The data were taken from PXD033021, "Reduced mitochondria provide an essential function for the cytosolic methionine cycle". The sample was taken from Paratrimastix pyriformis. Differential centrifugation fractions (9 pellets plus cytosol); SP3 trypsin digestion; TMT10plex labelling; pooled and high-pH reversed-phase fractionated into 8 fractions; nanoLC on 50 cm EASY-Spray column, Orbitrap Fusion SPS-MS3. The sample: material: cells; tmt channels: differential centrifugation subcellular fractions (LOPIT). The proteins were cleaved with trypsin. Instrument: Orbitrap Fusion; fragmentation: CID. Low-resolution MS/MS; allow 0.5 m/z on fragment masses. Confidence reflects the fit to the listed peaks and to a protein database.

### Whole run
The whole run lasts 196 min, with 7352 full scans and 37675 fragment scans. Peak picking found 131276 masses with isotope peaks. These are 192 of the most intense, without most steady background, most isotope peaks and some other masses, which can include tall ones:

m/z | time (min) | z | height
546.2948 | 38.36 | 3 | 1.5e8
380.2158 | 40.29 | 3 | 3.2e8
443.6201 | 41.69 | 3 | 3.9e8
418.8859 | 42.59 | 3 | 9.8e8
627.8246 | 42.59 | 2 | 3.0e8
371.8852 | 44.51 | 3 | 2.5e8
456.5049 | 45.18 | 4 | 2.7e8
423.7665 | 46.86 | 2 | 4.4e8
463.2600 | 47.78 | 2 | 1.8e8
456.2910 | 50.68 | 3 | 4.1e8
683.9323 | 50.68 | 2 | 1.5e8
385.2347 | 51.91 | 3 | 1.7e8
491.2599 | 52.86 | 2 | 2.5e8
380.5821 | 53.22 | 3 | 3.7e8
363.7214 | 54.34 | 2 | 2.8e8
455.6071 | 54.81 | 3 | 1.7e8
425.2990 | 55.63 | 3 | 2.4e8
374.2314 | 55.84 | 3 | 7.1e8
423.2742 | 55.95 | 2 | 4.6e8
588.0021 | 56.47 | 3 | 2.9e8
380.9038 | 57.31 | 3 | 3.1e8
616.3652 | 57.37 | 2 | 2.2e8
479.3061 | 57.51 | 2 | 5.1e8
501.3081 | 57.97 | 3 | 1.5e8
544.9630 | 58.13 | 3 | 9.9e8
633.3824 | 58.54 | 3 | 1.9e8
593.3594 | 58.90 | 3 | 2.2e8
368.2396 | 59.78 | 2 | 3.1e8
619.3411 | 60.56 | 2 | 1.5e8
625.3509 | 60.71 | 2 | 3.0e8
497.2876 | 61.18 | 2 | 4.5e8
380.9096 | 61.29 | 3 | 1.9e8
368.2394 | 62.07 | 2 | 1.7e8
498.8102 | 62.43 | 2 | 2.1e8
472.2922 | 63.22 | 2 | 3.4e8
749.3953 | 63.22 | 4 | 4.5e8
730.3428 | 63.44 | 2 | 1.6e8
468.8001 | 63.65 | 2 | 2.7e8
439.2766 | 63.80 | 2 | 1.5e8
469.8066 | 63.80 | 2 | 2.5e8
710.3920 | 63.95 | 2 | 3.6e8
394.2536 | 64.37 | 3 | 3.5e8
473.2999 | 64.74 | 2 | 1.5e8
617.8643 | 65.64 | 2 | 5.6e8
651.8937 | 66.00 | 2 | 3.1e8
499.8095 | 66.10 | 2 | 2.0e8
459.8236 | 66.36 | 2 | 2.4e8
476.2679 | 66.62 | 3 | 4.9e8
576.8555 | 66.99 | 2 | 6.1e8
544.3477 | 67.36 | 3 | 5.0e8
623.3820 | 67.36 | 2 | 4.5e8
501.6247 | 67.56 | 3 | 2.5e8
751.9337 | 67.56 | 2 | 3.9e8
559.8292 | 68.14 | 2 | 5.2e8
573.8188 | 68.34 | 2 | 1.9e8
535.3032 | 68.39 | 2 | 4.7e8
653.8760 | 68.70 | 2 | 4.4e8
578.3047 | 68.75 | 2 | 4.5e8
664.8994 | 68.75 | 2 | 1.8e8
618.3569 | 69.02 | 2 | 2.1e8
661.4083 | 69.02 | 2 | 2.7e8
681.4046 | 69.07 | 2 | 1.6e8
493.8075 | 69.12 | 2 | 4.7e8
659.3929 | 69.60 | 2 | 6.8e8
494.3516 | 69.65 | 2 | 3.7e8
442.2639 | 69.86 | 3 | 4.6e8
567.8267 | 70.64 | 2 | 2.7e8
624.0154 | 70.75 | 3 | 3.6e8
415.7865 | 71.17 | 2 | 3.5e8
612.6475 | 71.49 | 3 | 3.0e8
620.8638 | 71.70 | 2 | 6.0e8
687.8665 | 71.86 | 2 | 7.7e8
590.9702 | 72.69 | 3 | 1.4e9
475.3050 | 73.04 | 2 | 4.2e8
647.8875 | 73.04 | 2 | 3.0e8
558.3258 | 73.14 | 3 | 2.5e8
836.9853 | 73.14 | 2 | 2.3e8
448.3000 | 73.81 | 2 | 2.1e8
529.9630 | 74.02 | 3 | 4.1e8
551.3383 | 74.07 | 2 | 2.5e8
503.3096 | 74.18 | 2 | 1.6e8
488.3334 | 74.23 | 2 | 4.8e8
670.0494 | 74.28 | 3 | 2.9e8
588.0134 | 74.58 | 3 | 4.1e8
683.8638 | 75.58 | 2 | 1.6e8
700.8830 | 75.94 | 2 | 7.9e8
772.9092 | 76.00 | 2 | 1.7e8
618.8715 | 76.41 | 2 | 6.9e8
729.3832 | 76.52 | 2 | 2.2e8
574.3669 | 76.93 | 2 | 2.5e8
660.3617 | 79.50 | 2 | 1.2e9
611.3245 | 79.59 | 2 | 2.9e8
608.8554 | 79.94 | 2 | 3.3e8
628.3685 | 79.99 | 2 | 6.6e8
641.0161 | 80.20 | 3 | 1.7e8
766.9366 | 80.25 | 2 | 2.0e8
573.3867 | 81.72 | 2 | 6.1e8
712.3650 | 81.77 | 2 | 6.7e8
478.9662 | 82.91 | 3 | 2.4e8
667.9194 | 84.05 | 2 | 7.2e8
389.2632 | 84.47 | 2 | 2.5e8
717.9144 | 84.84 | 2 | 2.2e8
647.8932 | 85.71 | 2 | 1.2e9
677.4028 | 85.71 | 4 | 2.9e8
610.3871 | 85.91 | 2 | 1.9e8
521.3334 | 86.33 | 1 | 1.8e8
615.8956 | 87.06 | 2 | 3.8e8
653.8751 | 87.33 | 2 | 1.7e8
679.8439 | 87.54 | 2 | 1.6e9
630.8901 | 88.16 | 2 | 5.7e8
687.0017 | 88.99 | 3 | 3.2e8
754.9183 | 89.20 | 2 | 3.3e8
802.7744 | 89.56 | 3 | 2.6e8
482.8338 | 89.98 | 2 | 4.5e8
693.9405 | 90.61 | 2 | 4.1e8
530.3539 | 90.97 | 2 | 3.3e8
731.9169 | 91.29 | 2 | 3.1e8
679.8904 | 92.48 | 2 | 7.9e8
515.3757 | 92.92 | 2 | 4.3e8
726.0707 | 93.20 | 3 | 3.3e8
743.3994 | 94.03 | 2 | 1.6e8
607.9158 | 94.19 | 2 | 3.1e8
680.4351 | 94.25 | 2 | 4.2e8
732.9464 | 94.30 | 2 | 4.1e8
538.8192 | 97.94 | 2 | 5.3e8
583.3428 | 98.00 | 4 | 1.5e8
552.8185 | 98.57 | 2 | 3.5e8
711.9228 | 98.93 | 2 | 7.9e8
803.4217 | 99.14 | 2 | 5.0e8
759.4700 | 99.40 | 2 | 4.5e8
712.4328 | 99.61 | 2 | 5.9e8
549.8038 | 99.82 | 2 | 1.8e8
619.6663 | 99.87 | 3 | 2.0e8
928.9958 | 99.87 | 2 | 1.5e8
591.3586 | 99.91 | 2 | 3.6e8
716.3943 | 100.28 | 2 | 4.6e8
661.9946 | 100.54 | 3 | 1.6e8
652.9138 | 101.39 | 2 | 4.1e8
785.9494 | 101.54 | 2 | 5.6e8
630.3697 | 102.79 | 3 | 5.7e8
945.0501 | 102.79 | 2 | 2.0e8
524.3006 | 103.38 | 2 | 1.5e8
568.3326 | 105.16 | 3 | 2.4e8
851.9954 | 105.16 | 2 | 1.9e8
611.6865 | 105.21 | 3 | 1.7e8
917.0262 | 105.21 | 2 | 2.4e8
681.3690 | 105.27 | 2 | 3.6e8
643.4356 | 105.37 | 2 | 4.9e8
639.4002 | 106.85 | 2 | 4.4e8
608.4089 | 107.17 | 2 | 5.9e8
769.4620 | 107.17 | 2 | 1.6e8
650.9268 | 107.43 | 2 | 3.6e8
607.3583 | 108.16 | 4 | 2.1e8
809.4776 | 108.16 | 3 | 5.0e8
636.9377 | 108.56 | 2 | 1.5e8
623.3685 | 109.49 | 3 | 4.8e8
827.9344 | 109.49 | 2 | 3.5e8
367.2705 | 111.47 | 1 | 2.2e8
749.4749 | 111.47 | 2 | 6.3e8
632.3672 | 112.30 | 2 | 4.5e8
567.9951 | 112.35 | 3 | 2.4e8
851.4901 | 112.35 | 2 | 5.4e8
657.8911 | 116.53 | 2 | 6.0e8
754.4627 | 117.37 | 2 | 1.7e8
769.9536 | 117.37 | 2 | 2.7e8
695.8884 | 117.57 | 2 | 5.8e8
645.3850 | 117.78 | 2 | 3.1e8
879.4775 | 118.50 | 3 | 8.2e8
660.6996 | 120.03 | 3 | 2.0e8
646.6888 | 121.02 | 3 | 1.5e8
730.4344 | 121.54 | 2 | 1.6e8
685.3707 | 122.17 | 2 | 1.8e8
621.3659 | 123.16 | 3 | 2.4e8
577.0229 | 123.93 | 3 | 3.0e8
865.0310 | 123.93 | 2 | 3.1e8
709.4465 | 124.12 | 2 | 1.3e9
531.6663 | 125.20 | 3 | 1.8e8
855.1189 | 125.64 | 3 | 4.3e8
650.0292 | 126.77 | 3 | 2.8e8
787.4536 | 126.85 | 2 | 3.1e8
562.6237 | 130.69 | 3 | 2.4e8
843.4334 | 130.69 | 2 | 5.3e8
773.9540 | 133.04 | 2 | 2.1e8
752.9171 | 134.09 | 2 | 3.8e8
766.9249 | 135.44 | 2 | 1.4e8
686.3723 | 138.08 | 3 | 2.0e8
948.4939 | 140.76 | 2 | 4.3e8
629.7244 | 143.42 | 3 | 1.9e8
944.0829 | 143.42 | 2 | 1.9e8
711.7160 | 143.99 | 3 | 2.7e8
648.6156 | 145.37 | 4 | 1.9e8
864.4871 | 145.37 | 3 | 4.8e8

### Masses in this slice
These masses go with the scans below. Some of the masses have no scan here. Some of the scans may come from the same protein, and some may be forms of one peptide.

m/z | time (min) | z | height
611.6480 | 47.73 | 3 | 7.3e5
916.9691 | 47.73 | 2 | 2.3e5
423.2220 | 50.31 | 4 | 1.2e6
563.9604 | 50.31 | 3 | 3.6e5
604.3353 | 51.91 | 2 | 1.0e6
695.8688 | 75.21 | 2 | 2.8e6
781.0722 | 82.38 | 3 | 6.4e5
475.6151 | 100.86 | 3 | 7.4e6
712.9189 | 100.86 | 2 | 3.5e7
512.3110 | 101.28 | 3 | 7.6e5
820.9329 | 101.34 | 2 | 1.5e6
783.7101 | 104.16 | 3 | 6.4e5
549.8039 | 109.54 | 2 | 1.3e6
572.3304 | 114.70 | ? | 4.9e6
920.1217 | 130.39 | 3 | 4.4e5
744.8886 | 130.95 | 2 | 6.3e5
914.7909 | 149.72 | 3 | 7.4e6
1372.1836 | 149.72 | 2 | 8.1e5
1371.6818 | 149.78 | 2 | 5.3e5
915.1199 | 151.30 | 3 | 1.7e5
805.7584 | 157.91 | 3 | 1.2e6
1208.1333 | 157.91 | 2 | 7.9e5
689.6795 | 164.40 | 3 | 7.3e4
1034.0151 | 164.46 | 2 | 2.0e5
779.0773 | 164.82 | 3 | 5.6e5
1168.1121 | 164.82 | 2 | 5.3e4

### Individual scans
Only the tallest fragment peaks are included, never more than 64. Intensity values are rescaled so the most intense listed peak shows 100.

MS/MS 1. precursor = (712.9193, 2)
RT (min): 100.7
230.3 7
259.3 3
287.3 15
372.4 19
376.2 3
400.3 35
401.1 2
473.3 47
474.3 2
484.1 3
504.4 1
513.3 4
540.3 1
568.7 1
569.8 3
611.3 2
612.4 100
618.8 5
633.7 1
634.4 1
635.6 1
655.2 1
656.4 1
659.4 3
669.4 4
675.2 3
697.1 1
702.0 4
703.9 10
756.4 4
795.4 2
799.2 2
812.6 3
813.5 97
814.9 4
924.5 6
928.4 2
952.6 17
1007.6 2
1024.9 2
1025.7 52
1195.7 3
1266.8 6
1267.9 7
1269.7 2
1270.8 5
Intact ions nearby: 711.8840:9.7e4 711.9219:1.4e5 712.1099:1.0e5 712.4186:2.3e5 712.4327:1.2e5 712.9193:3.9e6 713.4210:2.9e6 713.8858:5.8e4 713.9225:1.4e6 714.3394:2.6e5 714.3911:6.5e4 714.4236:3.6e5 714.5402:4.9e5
What each peak is: 376.2 (y1); 473.3 (y2); 659.4 (y3); 756.4 (y4); 813.5 (y5); 1025.7 (y7); 513.3 (y7 2+); 569.8 (y8 2+); 287.3 (b1); 400.3 (b2); 612.4 (b4); 669.4 (b5); 952.6 (b7); 1007.6 (y7-H2O); 259.3 (a1); 372.4 (a2); 924.5 (a7); 703.9 (p-H2O 2+); 401.1 (b2 13C); 474.3 (y2 13C)
Leading candidate: (+229.16)-GIPDGPWPK(+229.16) 99%

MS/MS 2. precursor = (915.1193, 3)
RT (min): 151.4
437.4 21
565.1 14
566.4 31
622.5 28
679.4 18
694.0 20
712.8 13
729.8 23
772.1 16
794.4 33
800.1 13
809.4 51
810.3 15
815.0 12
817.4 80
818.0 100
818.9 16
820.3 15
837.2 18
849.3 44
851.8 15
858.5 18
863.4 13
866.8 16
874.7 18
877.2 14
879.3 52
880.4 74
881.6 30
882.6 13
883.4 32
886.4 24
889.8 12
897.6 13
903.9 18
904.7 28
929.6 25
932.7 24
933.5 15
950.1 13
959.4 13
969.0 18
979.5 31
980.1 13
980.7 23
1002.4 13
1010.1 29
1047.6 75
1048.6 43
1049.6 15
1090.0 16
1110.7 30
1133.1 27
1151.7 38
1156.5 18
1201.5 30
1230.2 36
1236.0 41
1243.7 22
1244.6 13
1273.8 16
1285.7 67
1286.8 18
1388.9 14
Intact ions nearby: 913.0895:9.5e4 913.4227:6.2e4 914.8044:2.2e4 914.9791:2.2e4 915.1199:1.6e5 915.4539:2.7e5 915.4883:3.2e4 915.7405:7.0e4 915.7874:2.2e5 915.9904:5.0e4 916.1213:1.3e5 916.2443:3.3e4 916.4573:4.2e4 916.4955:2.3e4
What each peak is: 437.4 (y3); 566.4 (y4); 809.4 (y6); 880.4 (y7); 979.5 (y8); 1110.7 (y9); 1273.8 (y10); 849.3 (y14 2+); 879.3 (b5); 1047.6 (b7); 1243.7 (b9); 817.4 (b12 2+); 883.4 (b13 2+); 932.7 (b14 2+); 1236.0 (b19 2+); 863.4 (y7-NH3); 1090.0 (y18 2+ or b17 2+); 810.3 (y6 13C); 1048.6 (b7 13C); 1244.6 (b9 13C)
Leading candidate: (+229.16)-YGDQWPAPVLNYMVANEQ(+0.98)YVR 70%; or (+229.16)-YGDQWPAPVLNYMVAN(+0.98)EQYVR 25%
Positional isomers that this scan does not fully resolve.

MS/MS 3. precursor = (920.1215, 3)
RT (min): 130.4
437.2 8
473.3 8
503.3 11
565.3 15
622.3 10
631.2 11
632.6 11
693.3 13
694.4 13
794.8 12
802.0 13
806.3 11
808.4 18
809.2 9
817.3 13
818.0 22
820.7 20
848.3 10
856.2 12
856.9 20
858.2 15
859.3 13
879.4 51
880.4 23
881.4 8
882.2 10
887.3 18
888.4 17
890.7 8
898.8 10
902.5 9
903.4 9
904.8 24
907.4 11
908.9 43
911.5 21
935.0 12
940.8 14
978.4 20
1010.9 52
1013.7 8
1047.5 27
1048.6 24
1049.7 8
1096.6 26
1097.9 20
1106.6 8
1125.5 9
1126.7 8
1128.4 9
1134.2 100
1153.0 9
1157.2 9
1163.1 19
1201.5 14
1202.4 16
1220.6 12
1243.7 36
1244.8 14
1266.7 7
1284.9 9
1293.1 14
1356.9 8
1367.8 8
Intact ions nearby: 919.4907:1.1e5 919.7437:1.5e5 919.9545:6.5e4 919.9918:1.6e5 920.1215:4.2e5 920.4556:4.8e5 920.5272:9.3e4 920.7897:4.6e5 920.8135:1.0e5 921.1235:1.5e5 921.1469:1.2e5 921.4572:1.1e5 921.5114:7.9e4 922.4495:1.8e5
What each peak is: 437.2 (y3); 694.4 (y5); 978.4 (y8); 1125.5 (y9); 693.3 (b4); 1047.5 (b7); 565.3 (y4 or b3); 879.4 (y7 or b5); 940.8 (y16 2+ or b14 2+); 1126.7 (y9 13C)
Leading candidate: (+229.16)-YGDQWPAPVLNYM(+15.99)VANEQYVR 99%

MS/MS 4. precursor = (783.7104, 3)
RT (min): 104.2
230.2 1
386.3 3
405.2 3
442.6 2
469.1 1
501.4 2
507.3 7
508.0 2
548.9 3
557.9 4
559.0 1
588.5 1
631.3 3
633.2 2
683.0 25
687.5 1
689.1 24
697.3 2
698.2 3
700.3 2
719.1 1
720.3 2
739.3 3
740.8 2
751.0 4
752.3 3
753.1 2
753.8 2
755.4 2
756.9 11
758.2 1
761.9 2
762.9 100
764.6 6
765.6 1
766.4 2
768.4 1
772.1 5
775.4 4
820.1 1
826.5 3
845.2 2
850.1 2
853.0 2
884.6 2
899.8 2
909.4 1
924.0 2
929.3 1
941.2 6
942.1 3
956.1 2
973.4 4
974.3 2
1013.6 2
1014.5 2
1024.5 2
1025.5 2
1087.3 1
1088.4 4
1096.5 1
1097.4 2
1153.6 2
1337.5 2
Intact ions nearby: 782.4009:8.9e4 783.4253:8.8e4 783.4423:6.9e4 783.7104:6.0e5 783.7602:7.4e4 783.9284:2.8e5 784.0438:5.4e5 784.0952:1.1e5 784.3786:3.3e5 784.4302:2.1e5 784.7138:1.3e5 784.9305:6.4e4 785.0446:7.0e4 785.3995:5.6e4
What each peak is: 698.2 (y5); 845.2 (y6); 973.4 (y7); 1088.4 (y8); 700.3 (b4); 884.6 (b6); 1013.6 (b7); 507.3 (b7 2+); 557.9 (b8 2+); 631.3 (b9 2+); 689.1 (b10 2+); 826.5 (b12 2+); 941.2 (b14 2+); 1014.5 (b15 2+); 548.9 (b8-H2O 2+); 974.3 (y7 13C)
Leading candidate: (+229.16)-RDQAAIETFDQFNDFM(+15.99)R 99%

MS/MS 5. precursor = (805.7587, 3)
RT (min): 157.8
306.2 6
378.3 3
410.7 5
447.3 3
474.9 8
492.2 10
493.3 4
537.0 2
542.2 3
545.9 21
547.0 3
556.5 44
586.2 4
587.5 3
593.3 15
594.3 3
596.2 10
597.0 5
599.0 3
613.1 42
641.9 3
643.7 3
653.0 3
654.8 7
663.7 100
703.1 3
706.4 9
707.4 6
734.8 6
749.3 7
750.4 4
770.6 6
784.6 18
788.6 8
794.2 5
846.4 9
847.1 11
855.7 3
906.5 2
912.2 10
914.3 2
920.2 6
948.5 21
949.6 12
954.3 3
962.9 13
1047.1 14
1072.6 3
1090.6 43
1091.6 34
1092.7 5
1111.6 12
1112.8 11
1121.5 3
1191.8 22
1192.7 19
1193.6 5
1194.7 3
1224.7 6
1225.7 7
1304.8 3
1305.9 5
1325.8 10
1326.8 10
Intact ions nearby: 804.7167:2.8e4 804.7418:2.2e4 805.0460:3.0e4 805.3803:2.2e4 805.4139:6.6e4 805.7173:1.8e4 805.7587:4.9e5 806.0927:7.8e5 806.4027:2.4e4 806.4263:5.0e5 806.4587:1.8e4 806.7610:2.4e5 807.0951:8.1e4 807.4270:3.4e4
What each peak is: 306.2 (y2); 492.2 (y3); 593.3 (y4); 706.4 (y5); 906.5 (y7); 1090.6 (y9); 545.9 (y9 2+); 1191.8 (y10); 596.2 (y10 2+); 1304.8 (y11); 653.0 (y11 2+); 749.3 (b4); 948.5 (b6); 1111.6 (b7); 556.5 (b7 2+); 1224.7 (b8); 613.1 (b8 2+); 1325.8 (b9); 663.7 (b9 2+); 912.2 (b14 2+); 962.9 (b15 2+); 1072.6 (y9-H2O); 493.3 (y3 13C); 594.3 (y4 13C); 750.4 (b4 13C); 949.6 (b6 13C); 1091.6 (y9 13C); 1192.7 (y10 13C); 1326.8 (b9 13C)
Leading candidate: (+229.16)-NELYAQYITPSTVLTWMR 99%

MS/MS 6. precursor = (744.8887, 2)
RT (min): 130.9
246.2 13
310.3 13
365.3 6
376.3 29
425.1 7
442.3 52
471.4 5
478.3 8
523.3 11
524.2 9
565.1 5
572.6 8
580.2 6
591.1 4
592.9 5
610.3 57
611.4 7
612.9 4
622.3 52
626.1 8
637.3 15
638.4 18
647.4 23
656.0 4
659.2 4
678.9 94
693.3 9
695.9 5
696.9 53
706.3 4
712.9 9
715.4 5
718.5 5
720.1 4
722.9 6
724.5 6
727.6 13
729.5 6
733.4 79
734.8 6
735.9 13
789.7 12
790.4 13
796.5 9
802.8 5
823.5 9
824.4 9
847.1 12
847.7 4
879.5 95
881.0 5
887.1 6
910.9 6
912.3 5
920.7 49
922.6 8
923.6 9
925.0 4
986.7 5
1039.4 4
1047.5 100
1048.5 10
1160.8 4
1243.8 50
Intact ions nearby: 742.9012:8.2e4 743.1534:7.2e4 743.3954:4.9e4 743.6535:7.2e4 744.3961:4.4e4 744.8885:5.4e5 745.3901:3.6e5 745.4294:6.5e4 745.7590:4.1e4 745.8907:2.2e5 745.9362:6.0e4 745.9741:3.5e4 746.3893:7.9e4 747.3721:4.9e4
What each peak is: 246.2 (y2); 442.3 (y4); 610.3 (y6); 796.5 (y7); 693.3 (b4); 879.5 (b5); 1047.5 (b7); 1243.8 (b9); 365.3 (a1); 735.9 (p-H2O 2+); 611.4 (y6 13C); 1048.5 (b7 13C)
Leading candidate: (+229.16)-YGDQWPAPVLN 99%

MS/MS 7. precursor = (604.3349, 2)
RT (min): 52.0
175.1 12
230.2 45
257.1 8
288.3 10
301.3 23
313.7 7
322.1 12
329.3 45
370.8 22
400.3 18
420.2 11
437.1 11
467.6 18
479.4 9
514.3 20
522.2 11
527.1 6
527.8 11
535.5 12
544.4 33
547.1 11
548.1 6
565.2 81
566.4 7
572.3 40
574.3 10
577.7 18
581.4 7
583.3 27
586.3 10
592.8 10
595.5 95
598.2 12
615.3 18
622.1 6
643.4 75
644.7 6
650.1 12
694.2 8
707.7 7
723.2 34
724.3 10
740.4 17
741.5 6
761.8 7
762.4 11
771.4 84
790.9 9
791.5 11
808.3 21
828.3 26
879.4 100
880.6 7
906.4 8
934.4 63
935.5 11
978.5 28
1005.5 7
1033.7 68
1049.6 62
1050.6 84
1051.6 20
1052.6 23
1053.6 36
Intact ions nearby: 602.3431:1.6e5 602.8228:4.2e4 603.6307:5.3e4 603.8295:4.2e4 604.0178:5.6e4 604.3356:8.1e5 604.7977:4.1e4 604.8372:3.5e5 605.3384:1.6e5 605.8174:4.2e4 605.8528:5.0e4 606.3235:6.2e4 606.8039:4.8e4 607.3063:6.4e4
What each peak is: 175.1 (y1); 437.1 (y3); 565.2 (y4); 694.2 (y5); 808.3 (y6); 879.4 (y7); 329.3 (b1); 400.3 (b2); 514.3 (b3); 643.4 (b4); 771.4 (b5); 934.4 (b6); 257.1 (y2-NH3); 420.2 (y3-NH3); 301.3 (a1); 615.3 (a4); 906.4 (a6); 1005.5 (a7); 595.5 (p-H2O 2+); 566.4 (y4 13C); 935.5 (b6 13C)
Leading candidate: (+229.16)-VANEQYVR 99%

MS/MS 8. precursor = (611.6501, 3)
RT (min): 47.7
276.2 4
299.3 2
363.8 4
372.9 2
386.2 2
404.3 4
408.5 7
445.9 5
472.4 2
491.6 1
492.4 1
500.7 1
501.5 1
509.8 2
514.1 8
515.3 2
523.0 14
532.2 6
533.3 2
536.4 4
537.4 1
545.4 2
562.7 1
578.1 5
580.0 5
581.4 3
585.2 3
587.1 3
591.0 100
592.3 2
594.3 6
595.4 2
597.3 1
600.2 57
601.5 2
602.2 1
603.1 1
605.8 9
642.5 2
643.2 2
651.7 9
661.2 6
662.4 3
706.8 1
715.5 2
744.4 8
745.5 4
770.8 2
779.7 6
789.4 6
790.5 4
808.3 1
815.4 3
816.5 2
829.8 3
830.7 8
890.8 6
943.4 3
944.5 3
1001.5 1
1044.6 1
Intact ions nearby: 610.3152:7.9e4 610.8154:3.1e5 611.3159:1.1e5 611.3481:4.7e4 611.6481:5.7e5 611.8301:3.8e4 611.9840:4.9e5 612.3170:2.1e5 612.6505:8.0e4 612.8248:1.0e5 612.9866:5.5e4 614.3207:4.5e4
What each peak is: 276.2 (y2); 404.3 (y3); 532.2 (y4); 661.2 (y5); 789.4 (y6); 445.9 (y7 2+); 509.8 (y8 2+); 545.4 (y9 2+); 744.4 (b5); 815.4 (b6); 943.4 (b7); 523.0 (b8 2+); 651.7 (b10 2+ or y11-H2O 2+); 605.8 (p-H2O 3+); 533.3 (y4 13C); 662.4 (y5 13C); 745.5 (b5 13C); 790.5 (y6 13C); 816.5 (b6 13C)
Leading candidate: (+229.16)-GNLTEAQTQEQQTR 99%

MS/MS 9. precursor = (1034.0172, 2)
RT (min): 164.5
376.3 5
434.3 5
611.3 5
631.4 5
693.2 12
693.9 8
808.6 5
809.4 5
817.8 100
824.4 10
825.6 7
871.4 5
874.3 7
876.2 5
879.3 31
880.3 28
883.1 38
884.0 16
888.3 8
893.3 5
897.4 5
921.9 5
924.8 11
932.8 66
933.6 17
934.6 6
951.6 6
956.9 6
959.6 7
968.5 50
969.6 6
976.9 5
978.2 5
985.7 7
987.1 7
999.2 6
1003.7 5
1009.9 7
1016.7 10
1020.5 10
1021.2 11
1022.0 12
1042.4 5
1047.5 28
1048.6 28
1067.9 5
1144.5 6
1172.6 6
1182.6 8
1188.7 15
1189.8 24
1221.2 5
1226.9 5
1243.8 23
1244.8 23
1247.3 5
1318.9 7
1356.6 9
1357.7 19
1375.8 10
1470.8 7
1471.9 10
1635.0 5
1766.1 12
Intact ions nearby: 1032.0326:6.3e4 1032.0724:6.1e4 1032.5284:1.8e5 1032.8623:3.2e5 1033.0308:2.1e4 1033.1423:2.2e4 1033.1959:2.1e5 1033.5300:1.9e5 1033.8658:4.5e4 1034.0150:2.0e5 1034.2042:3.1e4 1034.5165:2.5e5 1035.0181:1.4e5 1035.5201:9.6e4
Relative to scan 6, the neutral mass is about 578.26 Da heavier. Recurring here: that scan's b5, b7 and b9. Shifted by that mass: that scan's y2 to 824.4 (y7 here), y4 to 1020.5 (y9 here), y6 to 1188.7 (y11 here).
What each peak is: 434.3 (y4); 824.4 (y7); 1020.5 (y9); 1188.7 (y11); 879.3 (b5); 1047.5 (b7); 1144.5 (b8); 1243.8 (b9); 1356.6 (b10); 1470.8 (b11); 1357.7 (y12-NH3); 959.6 (b6-NH3); 693.2 (b4 or y6-H2O)
Leading candidate: (+229.16)-YGDQWPAPVLNYMVAN 99%

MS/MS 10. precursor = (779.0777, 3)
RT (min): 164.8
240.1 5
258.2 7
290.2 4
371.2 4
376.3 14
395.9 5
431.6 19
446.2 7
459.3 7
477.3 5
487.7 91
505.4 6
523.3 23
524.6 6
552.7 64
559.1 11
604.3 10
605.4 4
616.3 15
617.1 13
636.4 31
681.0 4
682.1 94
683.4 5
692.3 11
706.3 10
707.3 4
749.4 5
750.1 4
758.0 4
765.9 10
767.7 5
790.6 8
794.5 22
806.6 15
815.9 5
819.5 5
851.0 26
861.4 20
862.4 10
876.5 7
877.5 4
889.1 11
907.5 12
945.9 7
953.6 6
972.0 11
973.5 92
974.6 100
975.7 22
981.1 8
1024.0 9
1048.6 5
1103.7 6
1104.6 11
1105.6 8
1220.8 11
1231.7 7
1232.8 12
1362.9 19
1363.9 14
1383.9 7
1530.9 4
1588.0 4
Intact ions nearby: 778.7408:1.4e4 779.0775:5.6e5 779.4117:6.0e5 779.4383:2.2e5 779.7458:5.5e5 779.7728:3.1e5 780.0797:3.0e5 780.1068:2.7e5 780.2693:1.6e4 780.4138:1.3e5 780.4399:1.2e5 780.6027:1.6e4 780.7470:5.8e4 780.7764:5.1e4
What each peak is: 290.2 (y2); 446.2 (y4); 706.3 (y6); 819.5 (y7); 876.5 (y8); 973.5 (y9); 487.7 (y9 2+); 1104.6 (y10); 552.7 (y10 2+); 1232.8 (y11); 505.4 (b3); 604.3 (b4); 790.6 (b5); 861.4 (b6); 431.6 (b6 2+); 974.6 (b7); 1103.7 (b8); 1231.7 (b9); 616.3 (b9 2+); 1362.9 (b10); 682.1 (b10 2+); 889.1 (b14 2+); 1024.0 (b17 2+); 371.2 (y3-H2O); 750.1 (b12-H2O 2+); 806.6 (b13-H2O 2+); 477.3 (a3); 907.5 (y16-NH3 2+ or y16-H2O 2+); 605.4 (b4 13C); 707.3 (y6 13C); 862.4 (b6 13C); 877.5 (y8 13C); 975.7 (b7 13C); 1105.6 (y10 13C); 1363.9 (b10 13C)
Leading candidate: (+229.16)-AGFVWAIEQMPGLM(+15.99)IGVDR 99%

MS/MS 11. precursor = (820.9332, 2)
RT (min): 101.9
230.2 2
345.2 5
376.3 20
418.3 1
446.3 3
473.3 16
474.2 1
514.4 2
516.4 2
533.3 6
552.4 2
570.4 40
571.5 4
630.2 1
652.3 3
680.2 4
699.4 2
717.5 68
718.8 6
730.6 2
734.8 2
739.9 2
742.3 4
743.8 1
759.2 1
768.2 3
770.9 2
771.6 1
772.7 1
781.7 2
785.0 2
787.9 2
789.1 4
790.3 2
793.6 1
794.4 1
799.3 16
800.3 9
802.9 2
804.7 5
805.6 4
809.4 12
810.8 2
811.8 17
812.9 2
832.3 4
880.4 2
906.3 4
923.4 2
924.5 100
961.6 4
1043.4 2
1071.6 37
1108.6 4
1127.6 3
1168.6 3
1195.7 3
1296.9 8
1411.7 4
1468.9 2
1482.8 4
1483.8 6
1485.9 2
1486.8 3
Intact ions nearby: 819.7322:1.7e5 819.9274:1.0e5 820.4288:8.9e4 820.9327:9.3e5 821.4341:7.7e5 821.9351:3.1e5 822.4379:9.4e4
What each peak is: 376.3 (y1); 473.3 (y2); 570.4 (y3); 717.5 (y4); 961.6 (y6); 1108.6 (y7); 1195.7 (y8); 345.2 (b1); 446.3 (b2); 533.3 (b3); 680.2 (b4); 809.4 (b5); 924.5 (b6); 1071.6 (b7); 1168.6 (b8); 552.4 (y3-H2O); 699.4 (y4-H2O); 906.3 (b6-H2O); 418.3 (a2); 652.3 (a4); 811.8 (p-H2O 2+); 474.2 (y2 13C); 571.5 (y3 13C)
Leading candidate: (+229.16)-DTSFEDFPPK(+229.16) 99%

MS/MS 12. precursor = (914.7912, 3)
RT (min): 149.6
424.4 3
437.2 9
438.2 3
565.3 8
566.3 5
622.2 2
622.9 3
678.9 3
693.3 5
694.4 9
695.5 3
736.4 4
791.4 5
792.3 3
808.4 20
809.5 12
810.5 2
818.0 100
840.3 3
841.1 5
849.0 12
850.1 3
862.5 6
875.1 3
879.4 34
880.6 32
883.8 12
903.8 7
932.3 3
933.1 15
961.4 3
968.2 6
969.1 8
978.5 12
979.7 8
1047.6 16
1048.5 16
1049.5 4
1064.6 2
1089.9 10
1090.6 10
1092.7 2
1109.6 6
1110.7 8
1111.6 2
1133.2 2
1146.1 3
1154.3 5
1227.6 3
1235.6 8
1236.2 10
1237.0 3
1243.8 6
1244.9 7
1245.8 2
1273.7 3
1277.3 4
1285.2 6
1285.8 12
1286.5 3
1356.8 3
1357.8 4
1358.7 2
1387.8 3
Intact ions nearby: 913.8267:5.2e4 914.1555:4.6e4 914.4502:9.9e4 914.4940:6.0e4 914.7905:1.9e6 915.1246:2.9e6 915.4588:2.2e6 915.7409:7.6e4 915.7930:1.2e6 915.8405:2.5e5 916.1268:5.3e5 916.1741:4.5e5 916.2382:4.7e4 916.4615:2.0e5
Relative to scan 3, the neutral mass is about 15.99 Da lighter. Shared peaks include that scan's b4, b7, y3, y5 and y8. Shifted by that mass: that scan's y9 to 1109.6.
What each peak is: 437.2 (y3); 694.4 (y5); 808.4 (y6); 978.5 (y8); 1109.6 (y9); 883.8 (y15 2+); 693.3 (b4); 1047.6 (b7); 1243.8 (b9); 1356.8 (b10); 678.9 (b10 2+); 565.3 (y4 or b3); 879.4 (y7 or b5); 1089.9 (y18 2+ or b17 2+); 438.2 (y3 13C); 695.5 (y5 13C); 809.5 (y6 13C)
Leading candidate: (+229.16)-YGDQWPAPVLNYMVANEQYVR 99%

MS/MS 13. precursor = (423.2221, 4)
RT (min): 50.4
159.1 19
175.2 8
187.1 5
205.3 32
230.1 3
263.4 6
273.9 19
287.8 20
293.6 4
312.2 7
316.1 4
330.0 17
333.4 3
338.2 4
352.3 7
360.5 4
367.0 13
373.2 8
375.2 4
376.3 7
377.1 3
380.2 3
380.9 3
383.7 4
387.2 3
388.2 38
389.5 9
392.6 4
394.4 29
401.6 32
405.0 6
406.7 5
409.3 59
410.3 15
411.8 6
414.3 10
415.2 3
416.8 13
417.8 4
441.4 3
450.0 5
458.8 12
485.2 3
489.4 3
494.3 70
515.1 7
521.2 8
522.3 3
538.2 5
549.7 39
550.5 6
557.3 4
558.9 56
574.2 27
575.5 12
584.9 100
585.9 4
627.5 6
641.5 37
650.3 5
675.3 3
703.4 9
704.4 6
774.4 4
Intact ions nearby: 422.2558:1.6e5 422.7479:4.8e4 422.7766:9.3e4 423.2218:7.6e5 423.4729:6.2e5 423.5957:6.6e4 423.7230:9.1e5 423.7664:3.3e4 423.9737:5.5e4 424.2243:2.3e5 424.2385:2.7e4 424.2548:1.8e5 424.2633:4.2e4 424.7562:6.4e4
What each peak is: 175.2 (y1); 312.2 (y2); 409.3 (y3); 205.3 (y3 2+); 650.3 (y6); 394.4 (y7 2+); 494.3 (y9 2+); 330.0 (y9 3+); 558.9 (y10 2+); 373.2 (y10 3+); 388.2 (b2); 287.8 (b3 2+); 703.4 (b4); 774.4 (b5); 549.7 (b8 2+); 584.9 (b9 2+); 641.5 (b10 2+); 458.8 (y8 2+ or y12 3+); 159.1 (Imm-W); 410.3 (y3 13C)
Leading candidate: (+229.16)-SAWEAEHGAIPHR 99%

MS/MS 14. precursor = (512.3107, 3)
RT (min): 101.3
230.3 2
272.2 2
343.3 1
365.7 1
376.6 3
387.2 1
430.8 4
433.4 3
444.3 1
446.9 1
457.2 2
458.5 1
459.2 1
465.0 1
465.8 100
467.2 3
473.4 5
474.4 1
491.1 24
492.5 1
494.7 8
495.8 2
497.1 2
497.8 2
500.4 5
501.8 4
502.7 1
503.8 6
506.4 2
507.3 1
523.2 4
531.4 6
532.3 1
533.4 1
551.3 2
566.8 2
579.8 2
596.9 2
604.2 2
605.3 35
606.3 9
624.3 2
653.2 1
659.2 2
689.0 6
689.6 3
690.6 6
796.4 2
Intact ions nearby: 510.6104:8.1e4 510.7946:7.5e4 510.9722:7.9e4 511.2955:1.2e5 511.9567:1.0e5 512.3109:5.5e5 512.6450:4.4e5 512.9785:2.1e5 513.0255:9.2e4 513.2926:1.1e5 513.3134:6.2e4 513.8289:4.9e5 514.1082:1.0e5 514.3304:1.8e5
What each peak is: 473.4 (y2); 465.8 (y6 2+); 605.3 (b3); 474.4 (y2 13C); 606.3 (b3 13C)
Leading candidate: (+229.16)-LFDIGMRPK(+229.16) 95%

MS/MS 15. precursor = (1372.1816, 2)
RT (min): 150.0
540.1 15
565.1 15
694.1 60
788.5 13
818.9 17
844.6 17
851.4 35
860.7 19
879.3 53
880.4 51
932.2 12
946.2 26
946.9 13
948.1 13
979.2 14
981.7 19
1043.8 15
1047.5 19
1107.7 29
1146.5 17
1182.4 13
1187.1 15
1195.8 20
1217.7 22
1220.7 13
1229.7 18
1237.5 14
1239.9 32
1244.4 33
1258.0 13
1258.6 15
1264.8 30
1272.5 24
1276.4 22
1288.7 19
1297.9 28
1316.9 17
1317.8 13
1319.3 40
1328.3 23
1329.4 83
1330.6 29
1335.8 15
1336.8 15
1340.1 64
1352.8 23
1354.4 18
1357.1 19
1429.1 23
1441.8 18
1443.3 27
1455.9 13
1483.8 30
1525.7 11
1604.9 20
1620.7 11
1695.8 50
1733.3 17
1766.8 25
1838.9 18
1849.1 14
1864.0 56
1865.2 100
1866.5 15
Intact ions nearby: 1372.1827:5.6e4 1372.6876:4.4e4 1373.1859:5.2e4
What each peak is: 1272.5 (y10); 1695.8 (y14); 1766.8 (y15); 1864.0 (y16); 1047.5 (b7); 851.4 (a5); 565.1 (y4 or b3); 694.1 (y5 or y11 2+); 879.3 (y7 or b5)
Leading candidate: (+229.16)-YGDQWPAPVLNYMVANEQYVR selected as M+1 35%; or (+229.16)-YGDQ(+0.98)WPAPVLNYMVANEQYVR 5%; or something unlisted 60%
Deamidation and a 13C precursor both add about 1 Da.

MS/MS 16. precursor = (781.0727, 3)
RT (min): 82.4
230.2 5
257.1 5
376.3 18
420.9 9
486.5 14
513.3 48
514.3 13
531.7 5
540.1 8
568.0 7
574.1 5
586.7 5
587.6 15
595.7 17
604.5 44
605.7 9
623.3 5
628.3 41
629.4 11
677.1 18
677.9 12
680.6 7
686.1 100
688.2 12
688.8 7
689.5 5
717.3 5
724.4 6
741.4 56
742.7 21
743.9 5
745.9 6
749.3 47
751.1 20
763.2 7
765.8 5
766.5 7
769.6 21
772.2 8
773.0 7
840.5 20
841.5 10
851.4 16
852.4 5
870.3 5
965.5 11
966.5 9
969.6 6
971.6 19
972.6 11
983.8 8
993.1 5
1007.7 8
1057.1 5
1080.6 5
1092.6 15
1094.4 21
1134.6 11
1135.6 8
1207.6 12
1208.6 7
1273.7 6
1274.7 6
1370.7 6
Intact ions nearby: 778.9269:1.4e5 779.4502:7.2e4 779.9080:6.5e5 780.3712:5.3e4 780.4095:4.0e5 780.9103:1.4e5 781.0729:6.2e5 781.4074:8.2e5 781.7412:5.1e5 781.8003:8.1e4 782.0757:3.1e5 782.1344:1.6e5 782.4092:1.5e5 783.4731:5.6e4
What each peak is: 376.3 (y1); 513.3 (y2); 628.3 (y3); 741.4 (y4); 840.5 (y5); 420.9 (y5 2+); 971.6 (y6); 486.5 (y6 2+); 1134.6 (y7); 568.0 (y7 2+); 688.8 (y9 2+); 745.9 (y10 2+); 851.4 (b6); 965.5 (b7); 540.1 (b8 2+); 1207.6 (b9); 604.5 (b9 2+); 1370.7 (b10); 686.1 (b10 2+); 724.4 (y4-NH3); 677.1 (b10-H2O 2+); 595.7 (b9-H2O 2+ or b9-NH3 2+); 514.3 (y2 13C); 629.4 (y3 13C); 841.5 (y5 13C); 852.4 (b6 13C); 972.6 (y6 13C); 1135.6 (y7 13C); 1208.6 (b9 13C)
Leading candidate: (+229.16)-VNSGTYNNQYMVIDHK(+229.16) 99%

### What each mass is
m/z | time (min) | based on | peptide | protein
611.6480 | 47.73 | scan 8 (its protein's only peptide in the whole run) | (+229.16)-GNLTEAQTQEQQTR | Uncharacterized protein (A0ABQ8UPB0) (rests on one peptide)
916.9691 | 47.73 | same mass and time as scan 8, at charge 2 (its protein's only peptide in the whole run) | (+229.16)-GNLTEAQTQEQQTR | Uncharacterized protein (A0ABQ8UPB0) (rests on one peptide)
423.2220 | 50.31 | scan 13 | (+229.16)-SAWEAEHGAIPHR | Phospholipase B-like (A0ABQ8UNI6)
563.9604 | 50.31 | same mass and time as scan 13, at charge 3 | (+229.16)-SAWEAEHGAIPHR | Phospholipase B-like (A0ABQ8UNI6)
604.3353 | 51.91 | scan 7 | (+229.16)-VANEQYVR | Phospholipase B-like (A0ABQ8UNI6)
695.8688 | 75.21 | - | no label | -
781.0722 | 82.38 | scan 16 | (+229.16)-VNSGTYNNQYMVIDHK(+229.16) | Phospholipase B-like (A0ABQ8UNI6)
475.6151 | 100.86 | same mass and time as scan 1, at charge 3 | (+229.16)-GIPDGPWPK(+229.16) | Phospholipase B-like (A0ABQ8UNI6)
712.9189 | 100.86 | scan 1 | (+229.16)-GIPDGPWPK(+229.16) | Phospholipase B-like (A0ABQ8UNI6)
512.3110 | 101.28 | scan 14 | (+229.16)-LFDIGMRPK(+229.16) | Phospholipase B-like (A0ABQ8UNI6)
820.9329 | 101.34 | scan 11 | (+229.16)-DTSFEDFPPK(+229.16) | Phospholipase B-like (A0ABQ8UNI6)
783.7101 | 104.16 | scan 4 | (+229.16)-RDQAAIETFDQFNDFM(+15.99)R | Phospholipase B-like (A0ABQ8UNI6)
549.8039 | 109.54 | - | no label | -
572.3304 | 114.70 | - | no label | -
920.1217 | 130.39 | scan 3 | (+229.16)-YGDQWPAPVLNYM(+15.99)VANEQYVR | Phospholipase B-like (A0ABQ8UNI6)
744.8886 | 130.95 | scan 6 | (+229.16)-YGDQWPAPVLN | Phospholipase B-like (A0ABQ8UNI6)
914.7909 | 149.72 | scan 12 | (+229.16)-YGDQWPAPVLNYMVANEQYVR | Phospholipase B-like (A0ABQ8UNI6)
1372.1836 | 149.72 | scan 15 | (+229.16)-YGDQWPAPVLNYMVANEQYVR selected as M+1 (only a guess) | Phospholipase B-like (A0ABQ8UNI6), if the peptide is right
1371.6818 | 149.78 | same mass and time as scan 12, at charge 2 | (+229.16)-YGDQWPAPVLNYMVANEQYVR | Phospholipase B-like (A0ABQ8UNI6)
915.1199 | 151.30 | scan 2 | (+229.16)-YGDQWPAPVLNYMVANEQ(+0.98)YVR (site uncertain) | Phospholipase B-like (A0ABQ8UNI6)
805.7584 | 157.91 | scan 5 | (+229.16)-NELYAQYITPSTVLTWMR | Phospholipase B-like (A0ABQ8UNI6)
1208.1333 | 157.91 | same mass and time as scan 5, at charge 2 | (+229.16)-NELYAQYITPSTVLTWMR | Phospholipase B-like (A0ABQ8UNI6)
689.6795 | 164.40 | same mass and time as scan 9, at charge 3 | (+229.16)-YGDQWPAPVLNYMVAN | Phospholipase B-like (A0ABQ8UNI6)
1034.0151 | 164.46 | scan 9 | (+229.16)-YGDQWPAPVLNYMVAN | Phospholipase B-like (A0ABQ8UNI6)
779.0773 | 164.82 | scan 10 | (+229.16)-AGFVWAIEQMPGLM(+15.99)IGVDR | Phospholipase B-like (A0ABQ8UNI6)
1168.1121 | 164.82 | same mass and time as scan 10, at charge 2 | (+229.16)-AGFVWAIEQMPGLM(+15.99)IGVDR | Phospholipase B-like (A0ABQ8UNI6)

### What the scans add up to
- Scans 1, 2, 3, 4, 5, 6, 7, 9, 10, 11, 12, 13, 14 and 16: 12 peptides of Phospholipase B-like (PAPYR_2975, A0ABQ8UNI6). These scans cover residues 97-127, 298-315, 336-379, 430-446 and 519-540 of its 619 residues. Scan 15 may belong here too.